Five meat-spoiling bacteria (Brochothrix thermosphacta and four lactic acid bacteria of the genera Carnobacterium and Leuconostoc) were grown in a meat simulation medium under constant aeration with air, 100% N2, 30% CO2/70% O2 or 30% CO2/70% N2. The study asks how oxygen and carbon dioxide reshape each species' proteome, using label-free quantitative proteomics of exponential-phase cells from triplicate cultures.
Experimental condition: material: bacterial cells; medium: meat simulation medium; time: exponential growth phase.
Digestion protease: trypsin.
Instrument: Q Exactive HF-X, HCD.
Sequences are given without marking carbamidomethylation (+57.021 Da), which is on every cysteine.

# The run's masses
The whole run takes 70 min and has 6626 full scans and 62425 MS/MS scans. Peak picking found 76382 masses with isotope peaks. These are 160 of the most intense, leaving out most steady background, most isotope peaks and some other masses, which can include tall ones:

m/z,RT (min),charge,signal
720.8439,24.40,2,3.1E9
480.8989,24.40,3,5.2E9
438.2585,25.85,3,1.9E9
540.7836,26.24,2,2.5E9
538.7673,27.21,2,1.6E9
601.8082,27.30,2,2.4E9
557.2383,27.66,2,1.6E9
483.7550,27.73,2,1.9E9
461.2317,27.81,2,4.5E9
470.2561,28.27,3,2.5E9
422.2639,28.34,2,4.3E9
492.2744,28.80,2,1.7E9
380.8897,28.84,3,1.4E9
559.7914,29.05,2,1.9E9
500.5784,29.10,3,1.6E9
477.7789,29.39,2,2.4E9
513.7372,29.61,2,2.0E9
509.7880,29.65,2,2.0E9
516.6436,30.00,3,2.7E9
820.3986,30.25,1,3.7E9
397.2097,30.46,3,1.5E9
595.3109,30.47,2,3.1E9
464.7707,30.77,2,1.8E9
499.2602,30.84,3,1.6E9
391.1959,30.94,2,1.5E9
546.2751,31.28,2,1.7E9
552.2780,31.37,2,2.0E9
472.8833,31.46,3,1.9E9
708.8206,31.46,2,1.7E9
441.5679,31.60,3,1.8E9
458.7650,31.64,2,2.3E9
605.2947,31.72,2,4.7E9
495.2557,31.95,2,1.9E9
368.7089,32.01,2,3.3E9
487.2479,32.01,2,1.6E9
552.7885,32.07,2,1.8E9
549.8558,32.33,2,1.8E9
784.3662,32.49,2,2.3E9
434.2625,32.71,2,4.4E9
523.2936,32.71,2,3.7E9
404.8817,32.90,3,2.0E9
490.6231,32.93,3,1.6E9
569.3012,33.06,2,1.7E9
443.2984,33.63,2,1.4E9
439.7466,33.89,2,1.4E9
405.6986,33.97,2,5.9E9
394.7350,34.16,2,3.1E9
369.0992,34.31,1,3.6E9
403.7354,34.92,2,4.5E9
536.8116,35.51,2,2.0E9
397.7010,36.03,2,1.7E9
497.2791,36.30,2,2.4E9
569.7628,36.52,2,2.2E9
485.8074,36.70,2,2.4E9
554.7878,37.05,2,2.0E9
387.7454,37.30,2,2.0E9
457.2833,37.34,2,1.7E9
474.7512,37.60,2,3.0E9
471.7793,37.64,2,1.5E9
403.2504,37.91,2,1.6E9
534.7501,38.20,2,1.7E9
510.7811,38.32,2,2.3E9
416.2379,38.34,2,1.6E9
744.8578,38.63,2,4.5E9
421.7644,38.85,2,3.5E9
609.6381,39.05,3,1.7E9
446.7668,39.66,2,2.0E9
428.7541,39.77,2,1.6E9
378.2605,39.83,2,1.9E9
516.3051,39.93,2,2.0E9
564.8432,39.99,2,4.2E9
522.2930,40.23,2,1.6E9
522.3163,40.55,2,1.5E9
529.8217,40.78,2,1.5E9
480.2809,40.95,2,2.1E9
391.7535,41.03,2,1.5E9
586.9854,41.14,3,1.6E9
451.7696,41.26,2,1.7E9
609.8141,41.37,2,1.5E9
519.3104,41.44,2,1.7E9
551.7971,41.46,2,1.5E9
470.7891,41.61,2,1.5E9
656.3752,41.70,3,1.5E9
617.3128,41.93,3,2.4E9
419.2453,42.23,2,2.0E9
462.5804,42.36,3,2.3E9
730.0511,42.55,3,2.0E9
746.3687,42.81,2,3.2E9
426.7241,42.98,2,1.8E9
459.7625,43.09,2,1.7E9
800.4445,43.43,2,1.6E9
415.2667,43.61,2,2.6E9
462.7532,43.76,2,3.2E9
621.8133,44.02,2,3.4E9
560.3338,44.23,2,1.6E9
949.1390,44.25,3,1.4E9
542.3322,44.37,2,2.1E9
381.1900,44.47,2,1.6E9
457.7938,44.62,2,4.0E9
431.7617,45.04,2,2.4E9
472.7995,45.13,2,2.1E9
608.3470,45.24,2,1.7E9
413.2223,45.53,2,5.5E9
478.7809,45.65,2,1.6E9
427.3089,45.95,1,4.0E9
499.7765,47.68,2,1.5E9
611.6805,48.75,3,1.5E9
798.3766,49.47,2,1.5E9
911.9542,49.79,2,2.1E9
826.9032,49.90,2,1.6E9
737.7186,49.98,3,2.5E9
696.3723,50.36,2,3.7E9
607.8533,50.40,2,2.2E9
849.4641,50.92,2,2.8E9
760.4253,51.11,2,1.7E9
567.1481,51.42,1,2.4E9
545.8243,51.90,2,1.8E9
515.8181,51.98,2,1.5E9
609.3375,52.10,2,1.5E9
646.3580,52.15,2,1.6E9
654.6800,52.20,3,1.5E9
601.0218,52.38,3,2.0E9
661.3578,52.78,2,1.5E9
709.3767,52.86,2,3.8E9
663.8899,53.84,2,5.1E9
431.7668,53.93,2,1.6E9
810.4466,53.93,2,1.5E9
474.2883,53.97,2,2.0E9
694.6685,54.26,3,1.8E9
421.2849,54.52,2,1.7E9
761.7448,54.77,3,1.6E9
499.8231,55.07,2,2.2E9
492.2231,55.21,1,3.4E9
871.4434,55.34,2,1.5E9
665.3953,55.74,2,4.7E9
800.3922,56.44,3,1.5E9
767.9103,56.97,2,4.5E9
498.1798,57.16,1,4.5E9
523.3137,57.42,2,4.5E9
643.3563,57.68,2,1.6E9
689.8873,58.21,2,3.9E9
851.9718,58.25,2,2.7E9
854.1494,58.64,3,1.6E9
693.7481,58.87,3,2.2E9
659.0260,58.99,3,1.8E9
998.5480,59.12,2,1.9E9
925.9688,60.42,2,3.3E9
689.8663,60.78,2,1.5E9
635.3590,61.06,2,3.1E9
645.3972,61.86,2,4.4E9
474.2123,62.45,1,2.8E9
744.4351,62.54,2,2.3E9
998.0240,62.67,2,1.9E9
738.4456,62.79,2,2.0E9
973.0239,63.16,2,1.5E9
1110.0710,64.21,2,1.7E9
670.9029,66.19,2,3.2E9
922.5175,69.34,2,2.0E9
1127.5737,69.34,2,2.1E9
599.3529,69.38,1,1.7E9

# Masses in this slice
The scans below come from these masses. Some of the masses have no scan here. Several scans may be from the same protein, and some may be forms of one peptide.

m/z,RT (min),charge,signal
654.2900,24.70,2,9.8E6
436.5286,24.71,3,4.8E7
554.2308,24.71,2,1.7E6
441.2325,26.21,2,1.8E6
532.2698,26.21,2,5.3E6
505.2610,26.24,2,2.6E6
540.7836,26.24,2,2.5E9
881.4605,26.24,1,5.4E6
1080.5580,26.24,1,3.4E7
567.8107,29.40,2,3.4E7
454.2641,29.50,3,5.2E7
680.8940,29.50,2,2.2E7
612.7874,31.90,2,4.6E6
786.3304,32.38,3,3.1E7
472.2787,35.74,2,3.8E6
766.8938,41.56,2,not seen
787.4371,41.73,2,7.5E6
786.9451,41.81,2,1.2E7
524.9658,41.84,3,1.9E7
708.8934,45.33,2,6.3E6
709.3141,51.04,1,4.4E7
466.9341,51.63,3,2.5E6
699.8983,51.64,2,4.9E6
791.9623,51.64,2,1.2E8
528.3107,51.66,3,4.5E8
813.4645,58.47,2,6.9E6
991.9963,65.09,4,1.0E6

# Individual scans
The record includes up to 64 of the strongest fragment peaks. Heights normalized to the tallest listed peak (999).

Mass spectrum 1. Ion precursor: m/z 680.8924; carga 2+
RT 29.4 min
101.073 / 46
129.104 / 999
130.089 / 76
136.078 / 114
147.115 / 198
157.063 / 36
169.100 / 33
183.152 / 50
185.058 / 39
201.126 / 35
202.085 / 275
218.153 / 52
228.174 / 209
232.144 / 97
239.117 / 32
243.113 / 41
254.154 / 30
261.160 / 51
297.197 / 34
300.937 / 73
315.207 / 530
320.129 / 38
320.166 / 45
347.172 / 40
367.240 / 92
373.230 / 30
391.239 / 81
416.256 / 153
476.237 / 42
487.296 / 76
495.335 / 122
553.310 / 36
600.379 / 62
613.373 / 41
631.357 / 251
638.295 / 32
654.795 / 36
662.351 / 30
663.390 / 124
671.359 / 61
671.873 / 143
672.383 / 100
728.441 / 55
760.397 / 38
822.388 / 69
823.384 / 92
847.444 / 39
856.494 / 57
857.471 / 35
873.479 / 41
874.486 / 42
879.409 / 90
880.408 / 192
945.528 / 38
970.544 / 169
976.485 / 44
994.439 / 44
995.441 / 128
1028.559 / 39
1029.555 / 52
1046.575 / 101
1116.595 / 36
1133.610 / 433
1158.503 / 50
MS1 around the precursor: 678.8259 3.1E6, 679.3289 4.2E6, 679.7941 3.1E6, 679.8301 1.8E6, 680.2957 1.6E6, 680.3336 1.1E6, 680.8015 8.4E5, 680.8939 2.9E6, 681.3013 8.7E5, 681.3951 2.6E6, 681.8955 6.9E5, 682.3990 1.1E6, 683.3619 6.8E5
ID: VKYNQQLATPAK (confident, 99%)
Matched peaks: 101.073: Imm-Q; 129.104: y1-18; 130.089: y1-17; 136.078: Imm-Y; 147.115: y1; 169.100: internal-PA; 201.126: y2-17; 218.153: y2; 228.174: b2; 243.113: internal-NQ; 297.197: y3-18; 315.207: y3; 373.230: b3-18; 391.239: b3; 416.256: y4; 487.296: y5; 600.379: y6; 631.357: y11^2+; 672.383: precursor-17^2+; 728.441: y7; 856.494: y8; 857.471: b7-17; 874.486: b7; 945.528: b8; 970.544: y9; 1028.559: b9-18; 1029.555: b9-17; 1046.575: b9; 1133.610: y10

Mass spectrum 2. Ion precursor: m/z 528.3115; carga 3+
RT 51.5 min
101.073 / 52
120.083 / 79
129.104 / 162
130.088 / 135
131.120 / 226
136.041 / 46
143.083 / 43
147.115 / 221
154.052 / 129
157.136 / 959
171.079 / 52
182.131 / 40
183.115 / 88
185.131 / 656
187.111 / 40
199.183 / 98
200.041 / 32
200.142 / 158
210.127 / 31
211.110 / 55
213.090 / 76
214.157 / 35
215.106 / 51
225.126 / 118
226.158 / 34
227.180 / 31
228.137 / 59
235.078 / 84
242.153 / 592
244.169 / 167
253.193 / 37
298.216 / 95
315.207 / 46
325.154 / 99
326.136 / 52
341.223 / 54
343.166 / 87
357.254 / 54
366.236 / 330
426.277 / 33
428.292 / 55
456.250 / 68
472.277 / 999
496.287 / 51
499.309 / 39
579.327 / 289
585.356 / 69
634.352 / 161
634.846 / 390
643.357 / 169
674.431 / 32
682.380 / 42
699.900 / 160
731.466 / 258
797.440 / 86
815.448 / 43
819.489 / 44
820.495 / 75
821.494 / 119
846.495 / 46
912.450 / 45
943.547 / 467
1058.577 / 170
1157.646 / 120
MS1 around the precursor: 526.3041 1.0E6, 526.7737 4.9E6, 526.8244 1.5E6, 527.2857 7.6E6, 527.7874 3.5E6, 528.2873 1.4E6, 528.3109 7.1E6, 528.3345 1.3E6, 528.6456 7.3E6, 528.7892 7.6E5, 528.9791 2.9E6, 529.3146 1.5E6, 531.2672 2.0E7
ID: ALLQVDPDFRAPLK (confident, 98%)
Matched peaks: 101.073: Imm-Q; 120.083: Imm-F; 129.104: y1-18; 130.088: y1-17; 147.115: y1; 157.136: a2; 185.131: b2; 187.111: internal-VD-28; 199.183: internal-LL-28; 200.142: internal-QV-28; 213.090: internal-DP; 214.157: internal-LQ-28; 215.106: internal-VD; 227.180: internal-LL; 228.137: internal-QV; 242.153: internal-LQ; 298.216: b3; 341.223: internal-LQV; 343.166: internal-QVD; 357.254: y3; 366.236: y6^2+; 426.277: b4; 428.292: y4; 456.250: internal-LQVD; 472.277: y8^2+; 579.327: y10^2+; 634.352: y11-18^2+; 634.846: y11-17^2+; 643.357: y11^2+; 699.900: y12^2+; 731.466: y6; 846.495: y7; 943.547: y8; 1058.577: y9; 1157.646: y10

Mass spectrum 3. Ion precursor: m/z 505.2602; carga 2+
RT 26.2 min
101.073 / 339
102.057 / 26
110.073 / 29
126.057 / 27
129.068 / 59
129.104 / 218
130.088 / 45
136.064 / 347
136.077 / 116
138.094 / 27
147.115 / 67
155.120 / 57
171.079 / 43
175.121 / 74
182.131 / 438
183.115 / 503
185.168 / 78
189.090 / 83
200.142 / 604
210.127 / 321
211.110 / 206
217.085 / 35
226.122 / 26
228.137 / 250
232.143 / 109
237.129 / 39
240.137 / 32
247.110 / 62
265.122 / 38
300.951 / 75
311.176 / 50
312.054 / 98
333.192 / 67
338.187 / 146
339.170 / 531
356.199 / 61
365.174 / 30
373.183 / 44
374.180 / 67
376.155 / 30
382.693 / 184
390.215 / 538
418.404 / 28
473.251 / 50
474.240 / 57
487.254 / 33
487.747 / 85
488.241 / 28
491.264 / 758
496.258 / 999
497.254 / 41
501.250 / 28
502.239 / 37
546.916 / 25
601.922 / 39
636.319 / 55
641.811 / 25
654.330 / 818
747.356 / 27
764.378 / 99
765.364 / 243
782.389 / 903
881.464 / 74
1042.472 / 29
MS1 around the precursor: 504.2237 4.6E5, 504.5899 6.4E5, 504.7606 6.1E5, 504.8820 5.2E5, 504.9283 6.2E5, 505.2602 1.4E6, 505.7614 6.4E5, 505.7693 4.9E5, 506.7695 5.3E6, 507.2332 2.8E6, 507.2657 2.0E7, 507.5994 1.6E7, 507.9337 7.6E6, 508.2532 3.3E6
ID: QVQYTGTGR (confident, 99%)
Matched peaks: 101.073: a1; 136.077: Imm-Y; 175.121: y1; 200.142: a2; 210.127: b2-18; 211.110: b2-17; 228.137: b2; 232.143: y2; 237.129: y5-18^2+; 247.110: internal-YT-18; 265.122: internal-YT; 333.192: y3; 338.187: b3-18; 339.170: b3-17; 356.199: b3; 382.693: y7-18^2+; 390.215: y4; 473.251: y5-18; 474.240: y5-17; 491.264: y5; 496.258: precursor-18^2+; 501.250: b4-18; 502.239: b4-17; 636.319: y6-18; 654.330: y6; 764.378: y7-18; 765.364: y7-17; 782.389: y7; 881.464: y8

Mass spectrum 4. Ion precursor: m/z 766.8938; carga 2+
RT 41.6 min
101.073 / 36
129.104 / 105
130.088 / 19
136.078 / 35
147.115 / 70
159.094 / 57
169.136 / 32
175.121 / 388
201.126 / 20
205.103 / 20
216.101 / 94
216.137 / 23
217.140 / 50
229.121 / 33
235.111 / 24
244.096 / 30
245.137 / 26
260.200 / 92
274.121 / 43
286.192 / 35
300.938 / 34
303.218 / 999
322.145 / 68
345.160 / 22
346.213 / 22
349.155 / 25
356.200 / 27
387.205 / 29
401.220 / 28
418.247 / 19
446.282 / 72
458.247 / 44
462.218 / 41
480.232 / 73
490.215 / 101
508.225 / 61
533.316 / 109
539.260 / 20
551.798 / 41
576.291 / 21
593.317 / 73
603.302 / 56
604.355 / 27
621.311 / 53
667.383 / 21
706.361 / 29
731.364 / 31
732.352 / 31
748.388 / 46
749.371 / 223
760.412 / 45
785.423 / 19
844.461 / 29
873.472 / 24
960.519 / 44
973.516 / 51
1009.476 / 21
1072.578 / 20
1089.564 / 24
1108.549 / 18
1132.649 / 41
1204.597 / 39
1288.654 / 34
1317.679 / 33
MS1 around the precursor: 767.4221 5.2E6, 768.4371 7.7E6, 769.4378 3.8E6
ID: IMDTVEANEALAQK (probable, 90%)
Matched peaks: 101.073: Imm-Q; 129.104: y1-18; 130.088: y1-17; 147.115: y1; 217.140: a2; 245.137: b2; 346.213: y3; 844.461: y8; 973.516: y9; 1072.578: y10; 1288.654: y12

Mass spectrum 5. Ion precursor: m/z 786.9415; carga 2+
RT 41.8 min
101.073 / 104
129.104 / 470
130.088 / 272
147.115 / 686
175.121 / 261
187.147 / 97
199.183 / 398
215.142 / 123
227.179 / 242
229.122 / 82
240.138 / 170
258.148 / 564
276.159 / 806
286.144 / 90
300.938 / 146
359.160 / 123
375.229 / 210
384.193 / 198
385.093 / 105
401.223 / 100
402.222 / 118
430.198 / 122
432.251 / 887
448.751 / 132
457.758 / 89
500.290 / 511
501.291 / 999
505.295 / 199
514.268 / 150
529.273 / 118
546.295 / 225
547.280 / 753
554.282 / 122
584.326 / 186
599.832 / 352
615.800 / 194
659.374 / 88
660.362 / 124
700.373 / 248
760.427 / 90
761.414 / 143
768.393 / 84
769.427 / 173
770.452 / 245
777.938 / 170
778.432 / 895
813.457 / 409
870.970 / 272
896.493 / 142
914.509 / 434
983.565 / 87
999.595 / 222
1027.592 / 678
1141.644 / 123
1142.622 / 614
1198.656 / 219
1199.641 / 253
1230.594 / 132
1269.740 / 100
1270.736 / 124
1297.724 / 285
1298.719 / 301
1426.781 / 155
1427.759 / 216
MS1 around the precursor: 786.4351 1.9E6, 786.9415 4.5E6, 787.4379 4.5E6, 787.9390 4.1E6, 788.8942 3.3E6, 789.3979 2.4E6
ID: RVEESVLTINGVEK (confident, 99%)
Matched peaks: 129.104: y1-18; 130.088: y1-17; 147.115: y1; 187.147: internal-LT-28; 215.142: internal-LT; 229.122: internal-VE; 258.148: y2-18; 276.159: y2; 286.144: internal-GVE; 375.229: y3; 432.251: y4; 448.751: b8-18^2+; 457.758: b8^2+; 505.295: b9-18^2+; 514.268: b4; 529.273: y5-17; 546.295: y5; 599.832: b11^2+; 659.374: y6; 700.373: b6; 760.427: y7; 777.938: precursor-18^2+; 778.432: precursor-17^2+; 813.457: b7; 896.493: b8-18; 914.509: b8; 999.595: a9; 1027.592: b9; 1141.644: b10; 1198.656: b11; 1269.740: a12; 1270.736: a12 13C; 1297.724: b12; 1298.719: b12 13C; 1426.781: b13

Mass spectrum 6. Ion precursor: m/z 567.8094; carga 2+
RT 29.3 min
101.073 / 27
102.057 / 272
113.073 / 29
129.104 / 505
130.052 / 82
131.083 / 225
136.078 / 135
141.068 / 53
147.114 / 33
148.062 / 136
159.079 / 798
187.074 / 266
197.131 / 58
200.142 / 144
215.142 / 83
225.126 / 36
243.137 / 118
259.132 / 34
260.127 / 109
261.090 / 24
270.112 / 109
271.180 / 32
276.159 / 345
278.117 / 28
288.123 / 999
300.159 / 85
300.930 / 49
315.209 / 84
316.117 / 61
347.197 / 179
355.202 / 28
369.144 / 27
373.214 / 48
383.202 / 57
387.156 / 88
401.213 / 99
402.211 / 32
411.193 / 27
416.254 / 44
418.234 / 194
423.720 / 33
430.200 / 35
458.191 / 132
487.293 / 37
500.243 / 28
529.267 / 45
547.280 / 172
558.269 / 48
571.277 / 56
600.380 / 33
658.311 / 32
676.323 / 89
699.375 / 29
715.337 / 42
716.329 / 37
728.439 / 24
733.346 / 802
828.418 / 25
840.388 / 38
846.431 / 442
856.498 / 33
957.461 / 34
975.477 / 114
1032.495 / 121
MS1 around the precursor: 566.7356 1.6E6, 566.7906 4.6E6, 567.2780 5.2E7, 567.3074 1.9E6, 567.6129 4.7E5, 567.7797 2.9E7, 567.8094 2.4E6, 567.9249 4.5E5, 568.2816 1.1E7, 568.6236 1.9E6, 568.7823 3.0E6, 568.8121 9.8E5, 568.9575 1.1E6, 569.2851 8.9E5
ID: YNQQLATPAK with an M+1 precursor (probable, 90%)
Matched peaks: 101.073: Imm-Q; 129.104: y1-18; 136.078: Imm-Y; 147.114: y1; 200.142: y2-18; 261.090: b2-17; 278.117: b2; 315.209: y3; 416.254: y4; 487.293: y5; 600.380: y6; 728.439: y7; 856.498: y8

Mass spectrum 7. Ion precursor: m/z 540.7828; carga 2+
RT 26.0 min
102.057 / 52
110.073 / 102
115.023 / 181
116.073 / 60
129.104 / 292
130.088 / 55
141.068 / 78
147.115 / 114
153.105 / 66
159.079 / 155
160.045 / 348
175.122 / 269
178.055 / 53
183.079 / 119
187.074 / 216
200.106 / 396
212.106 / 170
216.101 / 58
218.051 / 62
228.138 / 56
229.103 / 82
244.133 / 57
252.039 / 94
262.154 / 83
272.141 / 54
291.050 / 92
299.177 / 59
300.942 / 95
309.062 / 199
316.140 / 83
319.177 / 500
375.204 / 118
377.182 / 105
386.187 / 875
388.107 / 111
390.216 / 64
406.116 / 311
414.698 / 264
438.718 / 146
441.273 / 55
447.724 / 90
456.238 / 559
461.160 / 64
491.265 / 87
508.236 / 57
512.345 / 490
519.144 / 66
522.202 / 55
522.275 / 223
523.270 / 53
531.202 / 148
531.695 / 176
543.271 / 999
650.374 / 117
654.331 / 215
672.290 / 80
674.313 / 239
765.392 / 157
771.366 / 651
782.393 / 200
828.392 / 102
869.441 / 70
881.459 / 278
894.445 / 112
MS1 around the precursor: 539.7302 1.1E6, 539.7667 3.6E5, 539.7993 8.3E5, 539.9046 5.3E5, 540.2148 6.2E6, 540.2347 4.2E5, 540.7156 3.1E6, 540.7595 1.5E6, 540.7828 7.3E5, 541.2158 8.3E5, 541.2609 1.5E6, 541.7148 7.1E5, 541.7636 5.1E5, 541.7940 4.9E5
Against scan 3, this peptide measures about 71.05 Da heavier. The two peak together, so the shorter may have broken off the longer in the ion source. Shared peaks include that scan's y1, y4, y5, y6, y7 and y8. Shifted by that mass: that scan's b2 to 299.177 (b3 here).
ID: AQVQYTGTGR (confident, 99%)
Matched peaks: 175.122: y1; 183.079: b2-17; 200.106: b2; 299.177: b3; 390.216: y4; 491.265: y5; 654.331: y6; 782.393: y7; 881.459: y8

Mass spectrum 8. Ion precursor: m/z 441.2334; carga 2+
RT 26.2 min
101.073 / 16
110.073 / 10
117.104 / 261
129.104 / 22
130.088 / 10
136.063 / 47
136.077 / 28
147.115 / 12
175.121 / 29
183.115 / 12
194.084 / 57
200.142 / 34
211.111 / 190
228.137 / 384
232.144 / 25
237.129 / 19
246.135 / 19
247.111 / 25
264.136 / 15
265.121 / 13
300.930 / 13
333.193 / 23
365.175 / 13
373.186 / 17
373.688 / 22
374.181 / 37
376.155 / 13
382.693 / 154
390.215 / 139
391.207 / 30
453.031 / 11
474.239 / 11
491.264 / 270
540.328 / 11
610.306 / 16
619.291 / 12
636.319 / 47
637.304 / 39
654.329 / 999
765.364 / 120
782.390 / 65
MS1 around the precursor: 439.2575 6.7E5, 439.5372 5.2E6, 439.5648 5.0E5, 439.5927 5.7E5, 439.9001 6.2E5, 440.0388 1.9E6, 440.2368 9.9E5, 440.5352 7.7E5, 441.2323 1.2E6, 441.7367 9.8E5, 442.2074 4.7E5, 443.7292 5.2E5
Compared with scan 3, this peptide measures about 128.05 Da lighter. The two peak together, so the shorter may have broken off the longer in the ion source. The peaks in common include that scan's y1, y2, y3, y4, y5, y6 and y7.
ID: VQYTGTGR (confident, 99%)
Matched peaks: 101.073: Imm-Q; 136.077: Imm-Y; 175.121: y1; 200.142: a2; 211.111: b2-17; 228.137: b2; 232.144: y2; 237.129: y5-18^2+; 246.135: y5^2+; 247.111: internal-YT-18; 265.121: internal-YT; 333.193: y3; 382.693: y7-18^2+; 390.215: y4; 391.207: b3; 474.239: b4-18; 491.264: y5; 636.319: y6-18; 637.304: y6-17; 654.329: y6; 765.364: y7-17; 782.390: y7

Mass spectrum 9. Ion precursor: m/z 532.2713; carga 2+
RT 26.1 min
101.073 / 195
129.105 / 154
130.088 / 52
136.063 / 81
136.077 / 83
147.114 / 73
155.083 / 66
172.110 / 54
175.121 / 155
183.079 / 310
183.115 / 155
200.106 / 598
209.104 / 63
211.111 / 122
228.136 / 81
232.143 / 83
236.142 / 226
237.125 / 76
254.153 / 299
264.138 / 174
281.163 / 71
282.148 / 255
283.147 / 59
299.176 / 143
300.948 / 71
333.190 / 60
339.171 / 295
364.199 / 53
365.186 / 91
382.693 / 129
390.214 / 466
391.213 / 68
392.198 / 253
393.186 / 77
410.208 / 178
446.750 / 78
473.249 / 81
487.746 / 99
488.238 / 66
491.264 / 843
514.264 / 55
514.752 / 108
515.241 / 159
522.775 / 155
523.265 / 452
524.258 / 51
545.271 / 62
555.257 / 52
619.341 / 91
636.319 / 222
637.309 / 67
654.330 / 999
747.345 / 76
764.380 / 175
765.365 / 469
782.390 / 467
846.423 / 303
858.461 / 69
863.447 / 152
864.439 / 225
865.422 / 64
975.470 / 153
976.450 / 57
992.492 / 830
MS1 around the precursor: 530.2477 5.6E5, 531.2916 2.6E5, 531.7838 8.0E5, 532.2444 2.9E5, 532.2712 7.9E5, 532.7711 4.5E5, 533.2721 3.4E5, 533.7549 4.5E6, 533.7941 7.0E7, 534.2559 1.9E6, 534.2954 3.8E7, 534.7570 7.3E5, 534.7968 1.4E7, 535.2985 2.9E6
Compared with scan 7, the neutral mass is about 17.02 Da lighter. Shared peaks include that scan's b2, b3, y1, y4, y5 and y6. Shifted by that mass: scan 7's y7 to 765.365, y8 to 864.439.
ID: AQVQ[-17.0265]YTGTGR (possible, 55%)
Matched peaks: 101.073: Imm-Q; 136.077: Imm-Y; 172.110: a2; 175.121: y1; 183.079: b2-17; 183.115: internal-VQ[-17.0265]-28; 200.106: b2; 211.111: internal-VQ[-17.0265]; 228.136: internal-QV; 232.143: y2; 281.163: b3-18; 282.148: b3-17; 299.176: b3; 333.190: y3; 339.171: internal-QVQ[-17.0265]; 390.214: y4; 392.198: b4-18; 393.186: b4-17; 410.208: b4; 473.249: y5-18; 487.746: y9-18^2+; 488.238: y9-17^2+; 491.264: y5; 523.265: precursor-18^2+; 636.319: y6-18; 654.330: y6; 747.345: y7-18; 765.365: y7; 846.423: y8-18; 864.439: y8; 975.470: y9-17; 992.492: y9

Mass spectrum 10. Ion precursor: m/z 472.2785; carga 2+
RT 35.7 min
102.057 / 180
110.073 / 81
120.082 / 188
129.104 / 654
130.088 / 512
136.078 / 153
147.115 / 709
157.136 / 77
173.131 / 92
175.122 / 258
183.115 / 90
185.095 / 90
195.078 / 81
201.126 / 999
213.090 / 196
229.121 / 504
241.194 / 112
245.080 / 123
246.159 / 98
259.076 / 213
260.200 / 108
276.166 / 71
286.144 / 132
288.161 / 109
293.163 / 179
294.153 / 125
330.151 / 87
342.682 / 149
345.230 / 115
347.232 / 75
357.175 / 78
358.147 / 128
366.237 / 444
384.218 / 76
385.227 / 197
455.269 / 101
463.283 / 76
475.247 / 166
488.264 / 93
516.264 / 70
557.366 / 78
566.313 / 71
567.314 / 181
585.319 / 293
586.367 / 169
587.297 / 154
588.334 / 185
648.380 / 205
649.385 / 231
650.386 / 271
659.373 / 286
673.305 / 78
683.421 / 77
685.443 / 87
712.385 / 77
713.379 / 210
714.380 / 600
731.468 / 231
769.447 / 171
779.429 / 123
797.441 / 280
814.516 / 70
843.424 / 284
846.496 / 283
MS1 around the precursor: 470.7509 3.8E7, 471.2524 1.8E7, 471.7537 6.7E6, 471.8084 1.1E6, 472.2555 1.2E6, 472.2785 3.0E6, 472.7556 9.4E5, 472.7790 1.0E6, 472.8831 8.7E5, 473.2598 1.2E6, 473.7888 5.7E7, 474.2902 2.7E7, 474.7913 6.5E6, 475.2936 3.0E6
Against scan 2, this peptide measures about 639.37 Da lighter. Shared peaks include scan 2's y1, y6, y6^2+ and y7.
ID: PDFRAPLK (confident, 98%)
Matched peaks: 120.082: Imm-F; 129.104: y1-18; 130.088: y1-17; 147.115: y1; 185.095: a2; 195.078: b2-18; 213.090: b2; 260.200: y2; 294.153: b5^2+; 342.682: b6^2+; 366.237: y6^2+; 516.264: b4; 587.297: b5; 731.468: y6; 769.447: a7; 779.429: b7-18; 797.441: b7; 846.496: y7

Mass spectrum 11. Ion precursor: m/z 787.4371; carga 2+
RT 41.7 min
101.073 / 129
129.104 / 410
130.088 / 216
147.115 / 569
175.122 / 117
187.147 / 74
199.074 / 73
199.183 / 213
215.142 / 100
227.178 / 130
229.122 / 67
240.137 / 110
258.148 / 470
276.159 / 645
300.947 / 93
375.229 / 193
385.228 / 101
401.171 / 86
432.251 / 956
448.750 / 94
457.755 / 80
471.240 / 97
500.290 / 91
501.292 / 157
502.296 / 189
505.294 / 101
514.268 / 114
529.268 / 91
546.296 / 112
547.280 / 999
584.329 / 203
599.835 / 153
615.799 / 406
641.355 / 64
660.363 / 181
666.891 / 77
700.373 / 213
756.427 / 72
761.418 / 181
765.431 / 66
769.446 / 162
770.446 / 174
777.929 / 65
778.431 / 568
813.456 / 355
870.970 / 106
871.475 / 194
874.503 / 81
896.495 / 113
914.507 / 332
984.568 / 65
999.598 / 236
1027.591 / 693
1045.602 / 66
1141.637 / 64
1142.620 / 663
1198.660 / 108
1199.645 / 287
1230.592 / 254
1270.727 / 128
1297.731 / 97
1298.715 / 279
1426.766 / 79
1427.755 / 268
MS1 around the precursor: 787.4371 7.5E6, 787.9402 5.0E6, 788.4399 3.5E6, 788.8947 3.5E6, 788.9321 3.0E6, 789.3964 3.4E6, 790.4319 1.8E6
Compared with scan 5, the neutral mass is about 0.99 Da heavier. Shared peaks include scan 5's b7, b8, b8^2+, b9, y1, y2, y3 and y4. Moved by the same mass: that scan's b10 to 1142.620, b11 to 1199.645, b12 to 1298.715, b13 to 1427.755, y5 to 547.280.
ID: RVEESVLTIN[+0.9840]GVEK (confident, 99%)
Matched peaks: 129.104: y1-18; 130.088: y1-17; 147.115: y1; 187.147: internal-LT-28; 215.142: internal-LT; 229.122: internal-VE; 258.148: y2-18; 276.159: y2; 375.229: y3; 385.228: b3; 401.171: internal-N[+0.9840]GVE; 432.251: y4; 448.750: b8-18^2+; 457.755: b8^2+; 505.294: b9-18^2+; 514.268: b4; 529.268: y5-18; 547.280: y5; 660.363: y6; 700.373: b6; 761.418: y7; 778.431: precursor-18^2+; 813.456: b7; 874.503: y8; 896.495: b8-18; 914.507: b8; 999.598: a9; 1027.591: b9; 1142.620: b10; 1199.645: b11; 1298.715: b12; 1427.755: b13

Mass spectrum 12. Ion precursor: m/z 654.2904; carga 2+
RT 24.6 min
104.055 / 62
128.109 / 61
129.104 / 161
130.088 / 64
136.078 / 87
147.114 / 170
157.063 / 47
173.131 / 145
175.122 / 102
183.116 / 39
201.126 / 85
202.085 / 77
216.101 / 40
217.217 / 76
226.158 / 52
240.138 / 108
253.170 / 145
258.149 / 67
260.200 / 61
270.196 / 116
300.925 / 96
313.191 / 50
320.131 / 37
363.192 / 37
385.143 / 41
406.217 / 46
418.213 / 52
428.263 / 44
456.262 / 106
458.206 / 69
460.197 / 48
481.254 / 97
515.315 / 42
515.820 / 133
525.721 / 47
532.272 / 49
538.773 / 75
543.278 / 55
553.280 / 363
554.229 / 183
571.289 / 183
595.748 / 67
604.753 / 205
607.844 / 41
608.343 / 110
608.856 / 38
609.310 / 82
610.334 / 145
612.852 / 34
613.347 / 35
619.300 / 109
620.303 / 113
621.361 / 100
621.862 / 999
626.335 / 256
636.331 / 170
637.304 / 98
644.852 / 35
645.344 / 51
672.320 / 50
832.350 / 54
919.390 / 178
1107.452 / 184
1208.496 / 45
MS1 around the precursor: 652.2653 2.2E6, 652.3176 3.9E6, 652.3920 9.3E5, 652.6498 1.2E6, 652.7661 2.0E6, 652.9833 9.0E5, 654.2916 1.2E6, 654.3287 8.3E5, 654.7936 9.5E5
ID: VTGMSCEHCVK (confident, 99%)
Matched peaks: 104.055: Imm-M; 129.104: y1-18; 130.088: y1-17; 147.114: y1; 173.131: a2; 183.116: b2-18; 201.126: b2; 240.138: b3-18; 258.149: b3; 406.217: y3; 460.197: y7^2+; 525.721: y8^2+; 543.278: y4; 554.229: y9^2+; 595.748: y10-18^2+; 604.753: y10^2+; 672.320: y5; 832.350: y6; 919.390: y7; 1107.452: y9; 1208.496: y10

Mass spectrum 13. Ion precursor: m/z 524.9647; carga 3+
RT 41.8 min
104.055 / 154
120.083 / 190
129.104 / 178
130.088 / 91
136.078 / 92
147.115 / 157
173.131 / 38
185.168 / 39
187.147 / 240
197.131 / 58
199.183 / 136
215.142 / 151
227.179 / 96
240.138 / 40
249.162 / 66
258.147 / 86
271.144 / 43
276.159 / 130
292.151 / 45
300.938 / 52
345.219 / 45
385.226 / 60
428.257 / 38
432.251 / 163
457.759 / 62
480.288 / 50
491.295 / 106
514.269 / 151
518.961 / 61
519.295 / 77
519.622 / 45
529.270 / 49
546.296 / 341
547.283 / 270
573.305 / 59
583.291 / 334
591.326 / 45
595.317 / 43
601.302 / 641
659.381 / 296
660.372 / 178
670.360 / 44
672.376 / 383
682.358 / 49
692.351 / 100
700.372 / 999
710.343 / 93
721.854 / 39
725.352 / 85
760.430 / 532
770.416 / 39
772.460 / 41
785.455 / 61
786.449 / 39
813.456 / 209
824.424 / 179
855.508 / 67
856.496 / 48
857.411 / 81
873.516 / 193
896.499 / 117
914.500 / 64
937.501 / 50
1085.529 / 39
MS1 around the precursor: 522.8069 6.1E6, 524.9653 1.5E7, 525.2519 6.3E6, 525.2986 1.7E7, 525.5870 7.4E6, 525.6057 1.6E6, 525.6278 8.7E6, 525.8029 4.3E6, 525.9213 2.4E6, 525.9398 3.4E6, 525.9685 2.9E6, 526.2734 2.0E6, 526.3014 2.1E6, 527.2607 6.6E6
Same neutral mass as scan 5, at another charge and at about the same time. The peaks in common include that scan's b8, b8^2+, y1, y2, y4, y5, y6 and y7.
ID: RVEESVLTINGVEK (confident, 99%)
Matched peaks: 120.083: b2-17^2+; 129.104: y1-18; 130.088: y1-17; 147.115: y1; 187.147: internal-LT-28; 197.131: internal-LT-18; 215.142: internal-LT; 258.147: y2-18; 271.144: internal-NGV; 276.159: y2; 292.151: b5-18^2+; 385.226: b3; 428.257: y8-18^2+; 432.251: y4; 457.759: b8^2+; 514.269: b4; 518.961: precursor-18^3+; 519.295: precursor-17^3+; 529.270: y5-17; 546.296: y5; 573.305: a5; 583.291: b5-18; 601.302: b5; 659.381: y6; 672.376: a6; 682.358: b6-18; 700.372: b6; 760.430: y7; 813.456: b7; 855.508: y8-18; 856.496: y8-17; 873.516: y8; 896.499: b8-18; 914.500: b8

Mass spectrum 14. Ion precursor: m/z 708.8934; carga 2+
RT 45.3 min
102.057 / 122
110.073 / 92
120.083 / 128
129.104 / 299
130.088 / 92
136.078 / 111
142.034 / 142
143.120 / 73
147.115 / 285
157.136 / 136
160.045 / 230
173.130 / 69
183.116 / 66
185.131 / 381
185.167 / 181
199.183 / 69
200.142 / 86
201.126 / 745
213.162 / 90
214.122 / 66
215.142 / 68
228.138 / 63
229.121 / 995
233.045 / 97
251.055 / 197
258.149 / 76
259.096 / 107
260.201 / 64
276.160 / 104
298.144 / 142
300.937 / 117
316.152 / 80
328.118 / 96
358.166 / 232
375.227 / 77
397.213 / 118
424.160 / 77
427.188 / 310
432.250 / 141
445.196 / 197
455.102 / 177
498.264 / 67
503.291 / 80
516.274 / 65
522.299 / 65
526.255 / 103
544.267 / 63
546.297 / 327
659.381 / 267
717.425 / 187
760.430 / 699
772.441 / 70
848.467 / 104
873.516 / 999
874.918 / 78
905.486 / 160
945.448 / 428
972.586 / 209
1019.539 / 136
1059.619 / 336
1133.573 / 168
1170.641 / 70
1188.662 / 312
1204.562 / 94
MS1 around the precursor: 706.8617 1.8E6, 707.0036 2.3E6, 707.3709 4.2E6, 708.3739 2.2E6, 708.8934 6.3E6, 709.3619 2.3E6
Against scan 5, this peptide measures about 156.10 Da lighter. Recurring here: scan 5's y1, y2, y3, y4, y5, y6 and y7. Shifted by that mass: scan 5's b4 to 358.166 (b3 here), b6 to 544.267 (b5 here).
ID: VEESVLTINGVEK (confident, 99%)
Matched peaks: 102.057: Imm-E; 129.104: y1-18; 130.088: y1-17; 147.115: y1; 185.167: internal-VL-28; 200.142: internal-IN-28; 201.126: a2; 213.162: internal-VL; 215.142: internal-LT; 228.138: internal-IN; 229.121: b2; 258.149: y2-18; 259.096: internal-EE; 276.160: y2; 298.144: internal-ESV-18; 316.152: internal-ESV; 358.166: b3; 375.227: y3; 427.188: b4-18; 432.250: y4; 445.196: b4; 516.274: a5; 526.255: b5-18; 544.267: b5; 546.297: y5; 659.381: y6; 760.430: y7; 873.516: y8; 972.586: y9; 1059.619: y10; 1188.662: y11

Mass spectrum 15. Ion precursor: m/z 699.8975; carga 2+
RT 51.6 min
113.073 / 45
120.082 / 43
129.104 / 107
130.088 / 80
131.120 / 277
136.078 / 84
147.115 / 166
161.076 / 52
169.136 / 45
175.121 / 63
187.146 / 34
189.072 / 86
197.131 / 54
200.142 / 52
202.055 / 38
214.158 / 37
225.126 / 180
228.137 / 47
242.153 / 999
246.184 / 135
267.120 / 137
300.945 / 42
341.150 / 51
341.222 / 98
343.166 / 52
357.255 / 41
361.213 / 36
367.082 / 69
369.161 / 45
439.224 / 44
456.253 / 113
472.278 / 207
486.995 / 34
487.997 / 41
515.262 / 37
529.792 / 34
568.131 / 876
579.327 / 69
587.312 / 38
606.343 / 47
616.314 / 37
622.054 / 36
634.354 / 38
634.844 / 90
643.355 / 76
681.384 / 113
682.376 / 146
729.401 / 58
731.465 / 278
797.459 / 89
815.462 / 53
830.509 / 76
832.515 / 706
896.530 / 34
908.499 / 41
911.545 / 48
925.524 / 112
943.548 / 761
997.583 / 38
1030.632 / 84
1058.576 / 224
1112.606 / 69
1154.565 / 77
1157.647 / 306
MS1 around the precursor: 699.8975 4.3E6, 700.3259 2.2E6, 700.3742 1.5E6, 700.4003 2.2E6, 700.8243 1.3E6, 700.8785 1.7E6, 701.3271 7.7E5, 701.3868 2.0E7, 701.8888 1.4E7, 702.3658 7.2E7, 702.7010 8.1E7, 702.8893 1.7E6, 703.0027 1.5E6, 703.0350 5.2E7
Against scan 2, this peptide measures about 184.13 Da lighter. The two peak together, so the shorter may have broken off the longer in the ion source. Recurring here: that scan's y3, y6, y8, y8^2+, y9, y10, y10^2+ and y11^2+.
ID: LQVDPDFRAPLK (confident, 99%)
Matched peaks: 120.082: Imm-F; 129.104: y1-18; 130.088: y1-17; 147.115: y1; 200.142: internal-QV-28; 214.158: a2; 225.126: b2-17; 228.137: internal-QV; 242.153: b2; 341.222: b3; 343.166: internal-QVD; 357.255: y3; 439.224: b4-17; 456.253: b4; 472.278: y8^2+; 529.792: y9^2+; 579.327: y10^2+; 634.354: y11-18^2+; 634.844: y11-17^2+; 643.355: y11^2+; 731.465: y6; 943.548: y8; 1058.576: y9; 1157.647: y10

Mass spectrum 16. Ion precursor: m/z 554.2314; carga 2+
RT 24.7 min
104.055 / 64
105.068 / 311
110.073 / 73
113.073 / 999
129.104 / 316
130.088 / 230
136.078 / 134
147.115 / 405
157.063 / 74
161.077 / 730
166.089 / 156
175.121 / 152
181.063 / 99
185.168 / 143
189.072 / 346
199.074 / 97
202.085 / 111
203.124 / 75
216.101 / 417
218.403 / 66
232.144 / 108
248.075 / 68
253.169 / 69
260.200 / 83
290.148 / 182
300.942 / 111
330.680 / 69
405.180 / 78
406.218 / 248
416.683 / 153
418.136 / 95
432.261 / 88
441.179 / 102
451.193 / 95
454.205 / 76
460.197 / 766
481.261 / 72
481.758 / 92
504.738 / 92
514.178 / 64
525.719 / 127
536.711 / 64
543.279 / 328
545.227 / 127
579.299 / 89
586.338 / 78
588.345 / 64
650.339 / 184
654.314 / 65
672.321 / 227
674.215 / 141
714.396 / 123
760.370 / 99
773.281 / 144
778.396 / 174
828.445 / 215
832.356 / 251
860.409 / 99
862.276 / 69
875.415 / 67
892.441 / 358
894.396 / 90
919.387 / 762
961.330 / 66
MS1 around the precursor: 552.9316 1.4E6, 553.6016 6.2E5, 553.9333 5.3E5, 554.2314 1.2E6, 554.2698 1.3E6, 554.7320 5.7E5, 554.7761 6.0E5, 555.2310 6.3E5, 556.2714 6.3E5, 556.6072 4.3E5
Relative to scan 12, this peptide measures about 200.12 Da lighter. Recurring here: that scan's y1, y3, y4, y5, y6, y7, y7^2+ and y8^2+.
ID: GMSCEHCVK (confident, 99%)
Matched peaks: 104.055: Imm-M; 110.073: Imm-H; 129.104: y1-18; 130.088: y1-17; 147.115: y1; 161.077: a2; 189.072: b2; 248.075: internal-SC; 406.218: y3; 416.683: y6^2+; 451.193: y7-18^2+; 460.197: y7^2+; 514.178: internal-SCEH; 525.719: y8^2+; 543.279: y4; 545.227: precursor-18^2+; 654.314: y5-18; 672.321: y5; 832.356: y6; 862.276: b7; 919.387: y7

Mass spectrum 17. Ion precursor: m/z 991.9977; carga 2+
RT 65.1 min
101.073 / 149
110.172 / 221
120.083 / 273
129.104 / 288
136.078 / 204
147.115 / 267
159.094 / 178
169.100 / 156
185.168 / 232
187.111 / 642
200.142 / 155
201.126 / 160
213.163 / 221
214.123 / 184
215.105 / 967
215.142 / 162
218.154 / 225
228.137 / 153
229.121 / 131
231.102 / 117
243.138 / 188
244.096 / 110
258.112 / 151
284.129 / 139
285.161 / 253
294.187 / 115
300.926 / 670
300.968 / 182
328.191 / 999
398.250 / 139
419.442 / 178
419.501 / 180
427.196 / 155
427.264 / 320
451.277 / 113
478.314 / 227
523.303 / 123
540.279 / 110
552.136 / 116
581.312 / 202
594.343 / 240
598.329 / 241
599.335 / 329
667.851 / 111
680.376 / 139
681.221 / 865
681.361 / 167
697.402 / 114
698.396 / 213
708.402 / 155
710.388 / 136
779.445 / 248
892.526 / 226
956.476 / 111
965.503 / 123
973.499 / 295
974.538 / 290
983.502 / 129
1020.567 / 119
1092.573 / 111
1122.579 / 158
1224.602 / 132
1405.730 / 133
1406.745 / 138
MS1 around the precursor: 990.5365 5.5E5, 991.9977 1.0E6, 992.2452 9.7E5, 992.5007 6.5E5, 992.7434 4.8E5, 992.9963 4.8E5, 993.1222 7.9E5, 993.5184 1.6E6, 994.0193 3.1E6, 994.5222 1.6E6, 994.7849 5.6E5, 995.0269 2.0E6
ID: none found

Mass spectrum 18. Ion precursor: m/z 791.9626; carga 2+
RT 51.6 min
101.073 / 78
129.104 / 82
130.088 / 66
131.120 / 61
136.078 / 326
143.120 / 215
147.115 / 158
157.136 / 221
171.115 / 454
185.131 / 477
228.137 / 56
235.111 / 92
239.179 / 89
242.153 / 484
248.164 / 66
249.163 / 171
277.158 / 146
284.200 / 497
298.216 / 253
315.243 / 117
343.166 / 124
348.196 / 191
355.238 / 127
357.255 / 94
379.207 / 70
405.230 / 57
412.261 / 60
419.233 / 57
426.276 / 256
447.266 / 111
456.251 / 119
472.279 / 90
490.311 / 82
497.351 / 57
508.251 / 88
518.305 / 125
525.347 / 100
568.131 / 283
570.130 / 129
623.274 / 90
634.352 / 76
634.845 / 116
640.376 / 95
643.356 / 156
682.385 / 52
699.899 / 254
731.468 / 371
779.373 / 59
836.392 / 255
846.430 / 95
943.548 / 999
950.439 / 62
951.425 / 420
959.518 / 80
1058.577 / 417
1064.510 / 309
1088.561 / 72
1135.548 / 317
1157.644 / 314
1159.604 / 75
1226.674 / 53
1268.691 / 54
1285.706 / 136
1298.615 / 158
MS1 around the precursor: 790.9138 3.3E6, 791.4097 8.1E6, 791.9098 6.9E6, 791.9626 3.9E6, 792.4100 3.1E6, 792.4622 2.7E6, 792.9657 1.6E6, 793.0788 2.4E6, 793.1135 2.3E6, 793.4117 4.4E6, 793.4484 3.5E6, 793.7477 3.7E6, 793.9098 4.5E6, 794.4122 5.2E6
The same neutral mass as scan 2, in a different charge state and at about the same time. The peaks in common include scan 2's y3, y6, y8, y8^2+, y9, y10, y11^2+ and y12^2+.
ID: ALLQVDPDFRAPLK (confident, 99%)
Matched peaks: 101.073: Imm-Q; 129.104: y1-18; 130.088: y1-17; 147.115: y1; 157.136: a2; 185.131: b2; 228.137: internal-QV; 242.153: internal-LQ; 298.216: b3; 343.166: internal-QVD; 355.238: internal-LLQ; 357.255: y3; 426.276: b4; 456.251: internal-LQVD; 472.279: y8^2+; 497.351: a5; 525.347: b5; 634.352: y11-18^2+; 634.845: y11-17^2+; 640.376: b6; 643.356: y11^2+; 699.899: y12^2+; 731.468: y6; 943.548: y8; 1058.577: y9; 1157.644: y10; 1226.674: b11; 1268.691: y11-17; 1285.706: y11
Likely interfering peptide: ASYTAEIDLNDLEK, charge 2, m/z 791.40; its peaks: 623.274: b6; 846.430: y7; 959.518: y8; 1088.561: y9; 1159.604: y10

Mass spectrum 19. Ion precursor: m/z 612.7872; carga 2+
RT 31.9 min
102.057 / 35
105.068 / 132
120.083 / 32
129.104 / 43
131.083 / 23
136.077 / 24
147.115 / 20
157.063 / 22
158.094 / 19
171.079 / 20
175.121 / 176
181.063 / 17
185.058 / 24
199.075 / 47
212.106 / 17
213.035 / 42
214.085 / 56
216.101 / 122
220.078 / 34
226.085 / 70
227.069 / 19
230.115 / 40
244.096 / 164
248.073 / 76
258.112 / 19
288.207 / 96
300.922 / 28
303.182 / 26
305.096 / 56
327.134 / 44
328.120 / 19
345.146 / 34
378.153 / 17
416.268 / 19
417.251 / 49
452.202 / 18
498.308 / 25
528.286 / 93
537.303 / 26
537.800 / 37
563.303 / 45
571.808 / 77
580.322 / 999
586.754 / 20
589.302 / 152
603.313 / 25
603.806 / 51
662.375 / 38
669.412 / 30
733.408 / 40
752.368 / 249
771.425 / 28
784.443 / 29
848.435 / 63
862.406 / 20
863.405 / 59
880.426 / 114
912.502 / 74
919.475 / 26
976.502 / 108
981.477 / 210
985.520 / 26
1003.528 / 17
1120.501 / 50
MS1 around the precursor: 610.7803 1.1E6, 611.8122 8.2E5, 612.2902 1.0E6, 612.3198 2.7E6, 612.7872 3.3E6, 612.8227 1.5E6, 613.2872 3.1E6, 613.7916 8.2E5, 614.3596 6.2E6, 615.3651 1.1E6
ID: NETQYGDEIR (confident, 99%)
Matched peaks: 102.057: Imm-E; 136.077: Imm-Y; 158.094: y1-17; 175.121: y1; 216.101: a2; 226.085: b2-18; 227.069: b2-17; 244.096: b2; 288.207: y2; 327.134: b3-18; 328.120: b3-17; 345.146: b3; 417.251: y3; 589.302: y5; 752.368: y6; 863.405: y7-17; 880.426: y7; 981.477: y8

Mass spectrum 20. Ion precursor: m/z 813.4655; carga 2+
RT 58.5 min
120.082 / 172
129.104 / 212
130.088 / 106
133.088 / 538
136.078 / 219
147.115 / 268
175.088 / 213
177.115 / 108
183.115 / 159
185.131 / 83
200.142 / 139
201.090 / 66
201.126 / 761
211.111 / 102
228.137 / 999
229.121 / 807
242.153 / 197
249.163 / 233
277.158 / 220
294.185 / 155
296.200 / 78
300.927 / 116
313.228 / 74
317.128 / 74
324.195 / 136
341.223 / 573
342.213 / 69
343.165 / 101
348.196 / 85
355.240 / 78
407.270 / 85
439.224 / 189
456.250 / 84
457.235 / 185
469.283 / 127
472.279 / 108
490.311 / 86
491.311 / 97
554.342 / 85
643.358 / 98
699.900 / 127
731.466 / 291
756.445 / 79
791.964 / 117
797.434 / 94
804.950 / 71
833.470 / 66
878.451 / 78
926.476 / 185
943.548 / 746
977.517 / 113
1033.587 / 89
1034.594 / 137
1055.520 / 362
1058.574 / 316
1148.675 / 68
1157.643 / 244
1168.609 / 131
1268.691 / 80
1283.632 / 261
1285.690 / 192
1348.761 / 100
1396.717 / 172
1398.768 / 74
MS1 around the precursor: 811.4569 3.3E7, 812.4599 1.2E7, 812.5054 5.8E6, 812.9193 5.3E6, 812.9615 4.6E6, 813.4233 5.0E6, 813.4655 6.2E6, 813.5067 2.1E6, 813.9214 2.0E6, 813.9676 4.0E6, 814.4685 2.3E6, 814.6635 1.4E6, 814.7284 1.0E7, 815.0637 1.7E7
Relative to scan 2, this peptide measures about 43.00 Da heavier. Recurring here: scan 2's y1, y6, y8, y8^2+, y9, y10, y11^2+ and y12^2+. Shifted by that mass: scan 2's b2 to 228.137, b3 to 341.223, b4 to 469.283.
ID: [+43.0058]-ALLQVDPDFRAPLK (probable, 85%)
Matched peaks: 120.082: Imm-F; 129.104: y1-18; 130.088: y1-17; 147.115: y1; 200.142: a2; 228.137: b2; 313.228: a3; 341.223: b3; 343.165: internal-QVD; 355.240: internal-LLQ; 456.250: internal-LQVD; 469.283: b4; 472.279: y8^2+; 643.358: y11^2+; 699.900: y12^2+; 731.466: y6; 756.445: y13^2+; 804.950: precursor-17^2+; 943.548: y8; 1058.574: y9; 1157.643: y10; 1268.691: y11-17

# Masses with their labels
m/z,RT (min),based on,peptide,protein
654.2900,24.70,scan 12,VTGMSCEHCVK,Copper chaperone CopZ (A0AAW9K1G3)
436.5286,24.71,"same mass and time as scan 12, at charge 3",VTGMSCEHCVK,Copper chaperone CopZ (A0AAW9K1G3)
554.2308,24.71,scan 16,GMSCEHCVK,Copper chaperone CopZ (A0AAW9K1G3)
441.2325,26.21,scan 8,VQYTGTGR,rpsI
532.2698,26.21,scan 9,AQVQ[-17.0265]YTGTGR (uncertain),"rpsI, if the peptide is right"
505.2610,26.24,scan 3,QVQYTGTGR,rpsI
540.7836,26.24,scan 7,AQVQYTGTGR,rpsI
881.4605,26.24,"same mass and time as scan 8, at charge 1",VQYTGTGR,rpsI
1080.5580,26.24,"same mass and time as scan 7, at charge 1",AQVQYTGTGR,rpsI
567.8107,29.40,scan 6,YNQQLATPAK with an M+1 precursor,Copper chaperone CopZ (A0AAW9K1G3)
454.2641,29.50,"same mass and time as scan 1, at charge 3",VKYNQQLATPAK,Copper chaperone CopZ (A0AAW9K1G3)
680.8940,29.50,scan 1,VKYNQQLATPAK,Copper chaperone CopZ (A0AAW9K1G3)
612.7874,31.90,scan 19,NETQYGDEIR,MerR family transcriptional regulator (A0AAW9K2M2)
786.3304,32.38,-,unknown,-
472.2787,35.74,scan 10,PDFRAPLK,rpsI
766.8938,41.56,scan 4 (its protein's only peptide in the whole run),IMDTVEANEALAQK,Bacterial Ig domain-containing protein (A0AAW9JNH0) (rests on one peptide)
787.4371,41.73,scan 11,RVEESVLTIN[+0.9840]GVEK,Copper chaperone CopZ (A0AAW9K1G3)
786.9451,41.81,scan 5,RVEESVLTINGVEK,Copper chaperone CopZ (A0AAW9K1G3)
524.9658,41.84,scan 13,RVEESVLTINGVEK,Copper chaperone CopZ (A0AAW9K1G3)
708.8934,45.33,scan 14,VEESVLTINGVEK,Copper chaperone CopZ (A0AAW9K1G3)
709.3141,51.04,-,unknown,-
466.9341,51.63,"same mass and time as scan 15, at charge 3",LQVDPDFRAPLK,rpsI
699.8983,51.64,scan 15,LQVDPDFRAPLK,rpsI
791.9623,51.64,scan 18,ALLQVDPDFRAPLK,rpsI
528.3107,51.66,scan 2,ALLQVDPDFRAPLK,rpsI
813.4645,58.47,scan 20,[+43.0058]-ALLQVDPDFRAPLK,rpsI
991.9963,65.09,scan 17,unknown,-

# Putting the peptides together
- Scans 1, 5, 6, 11, 12, 13, 14 and 16: 6 peptides of Copper chaperone CopZ (RAK27_05975, A0AAW9K1G3). These scans cover residues 8-32 and 44-55 of its 71 residues.
- Scans 2, 3, 7, 8, 10, 15, 18 and 20: 6 peptides of Small ribosomal subunit protein uS9 (rpsI, A0AAW9JXT7). These scans cover residues 2-11 and 86-99 of its 130 residues. Scan 9 may belong here too.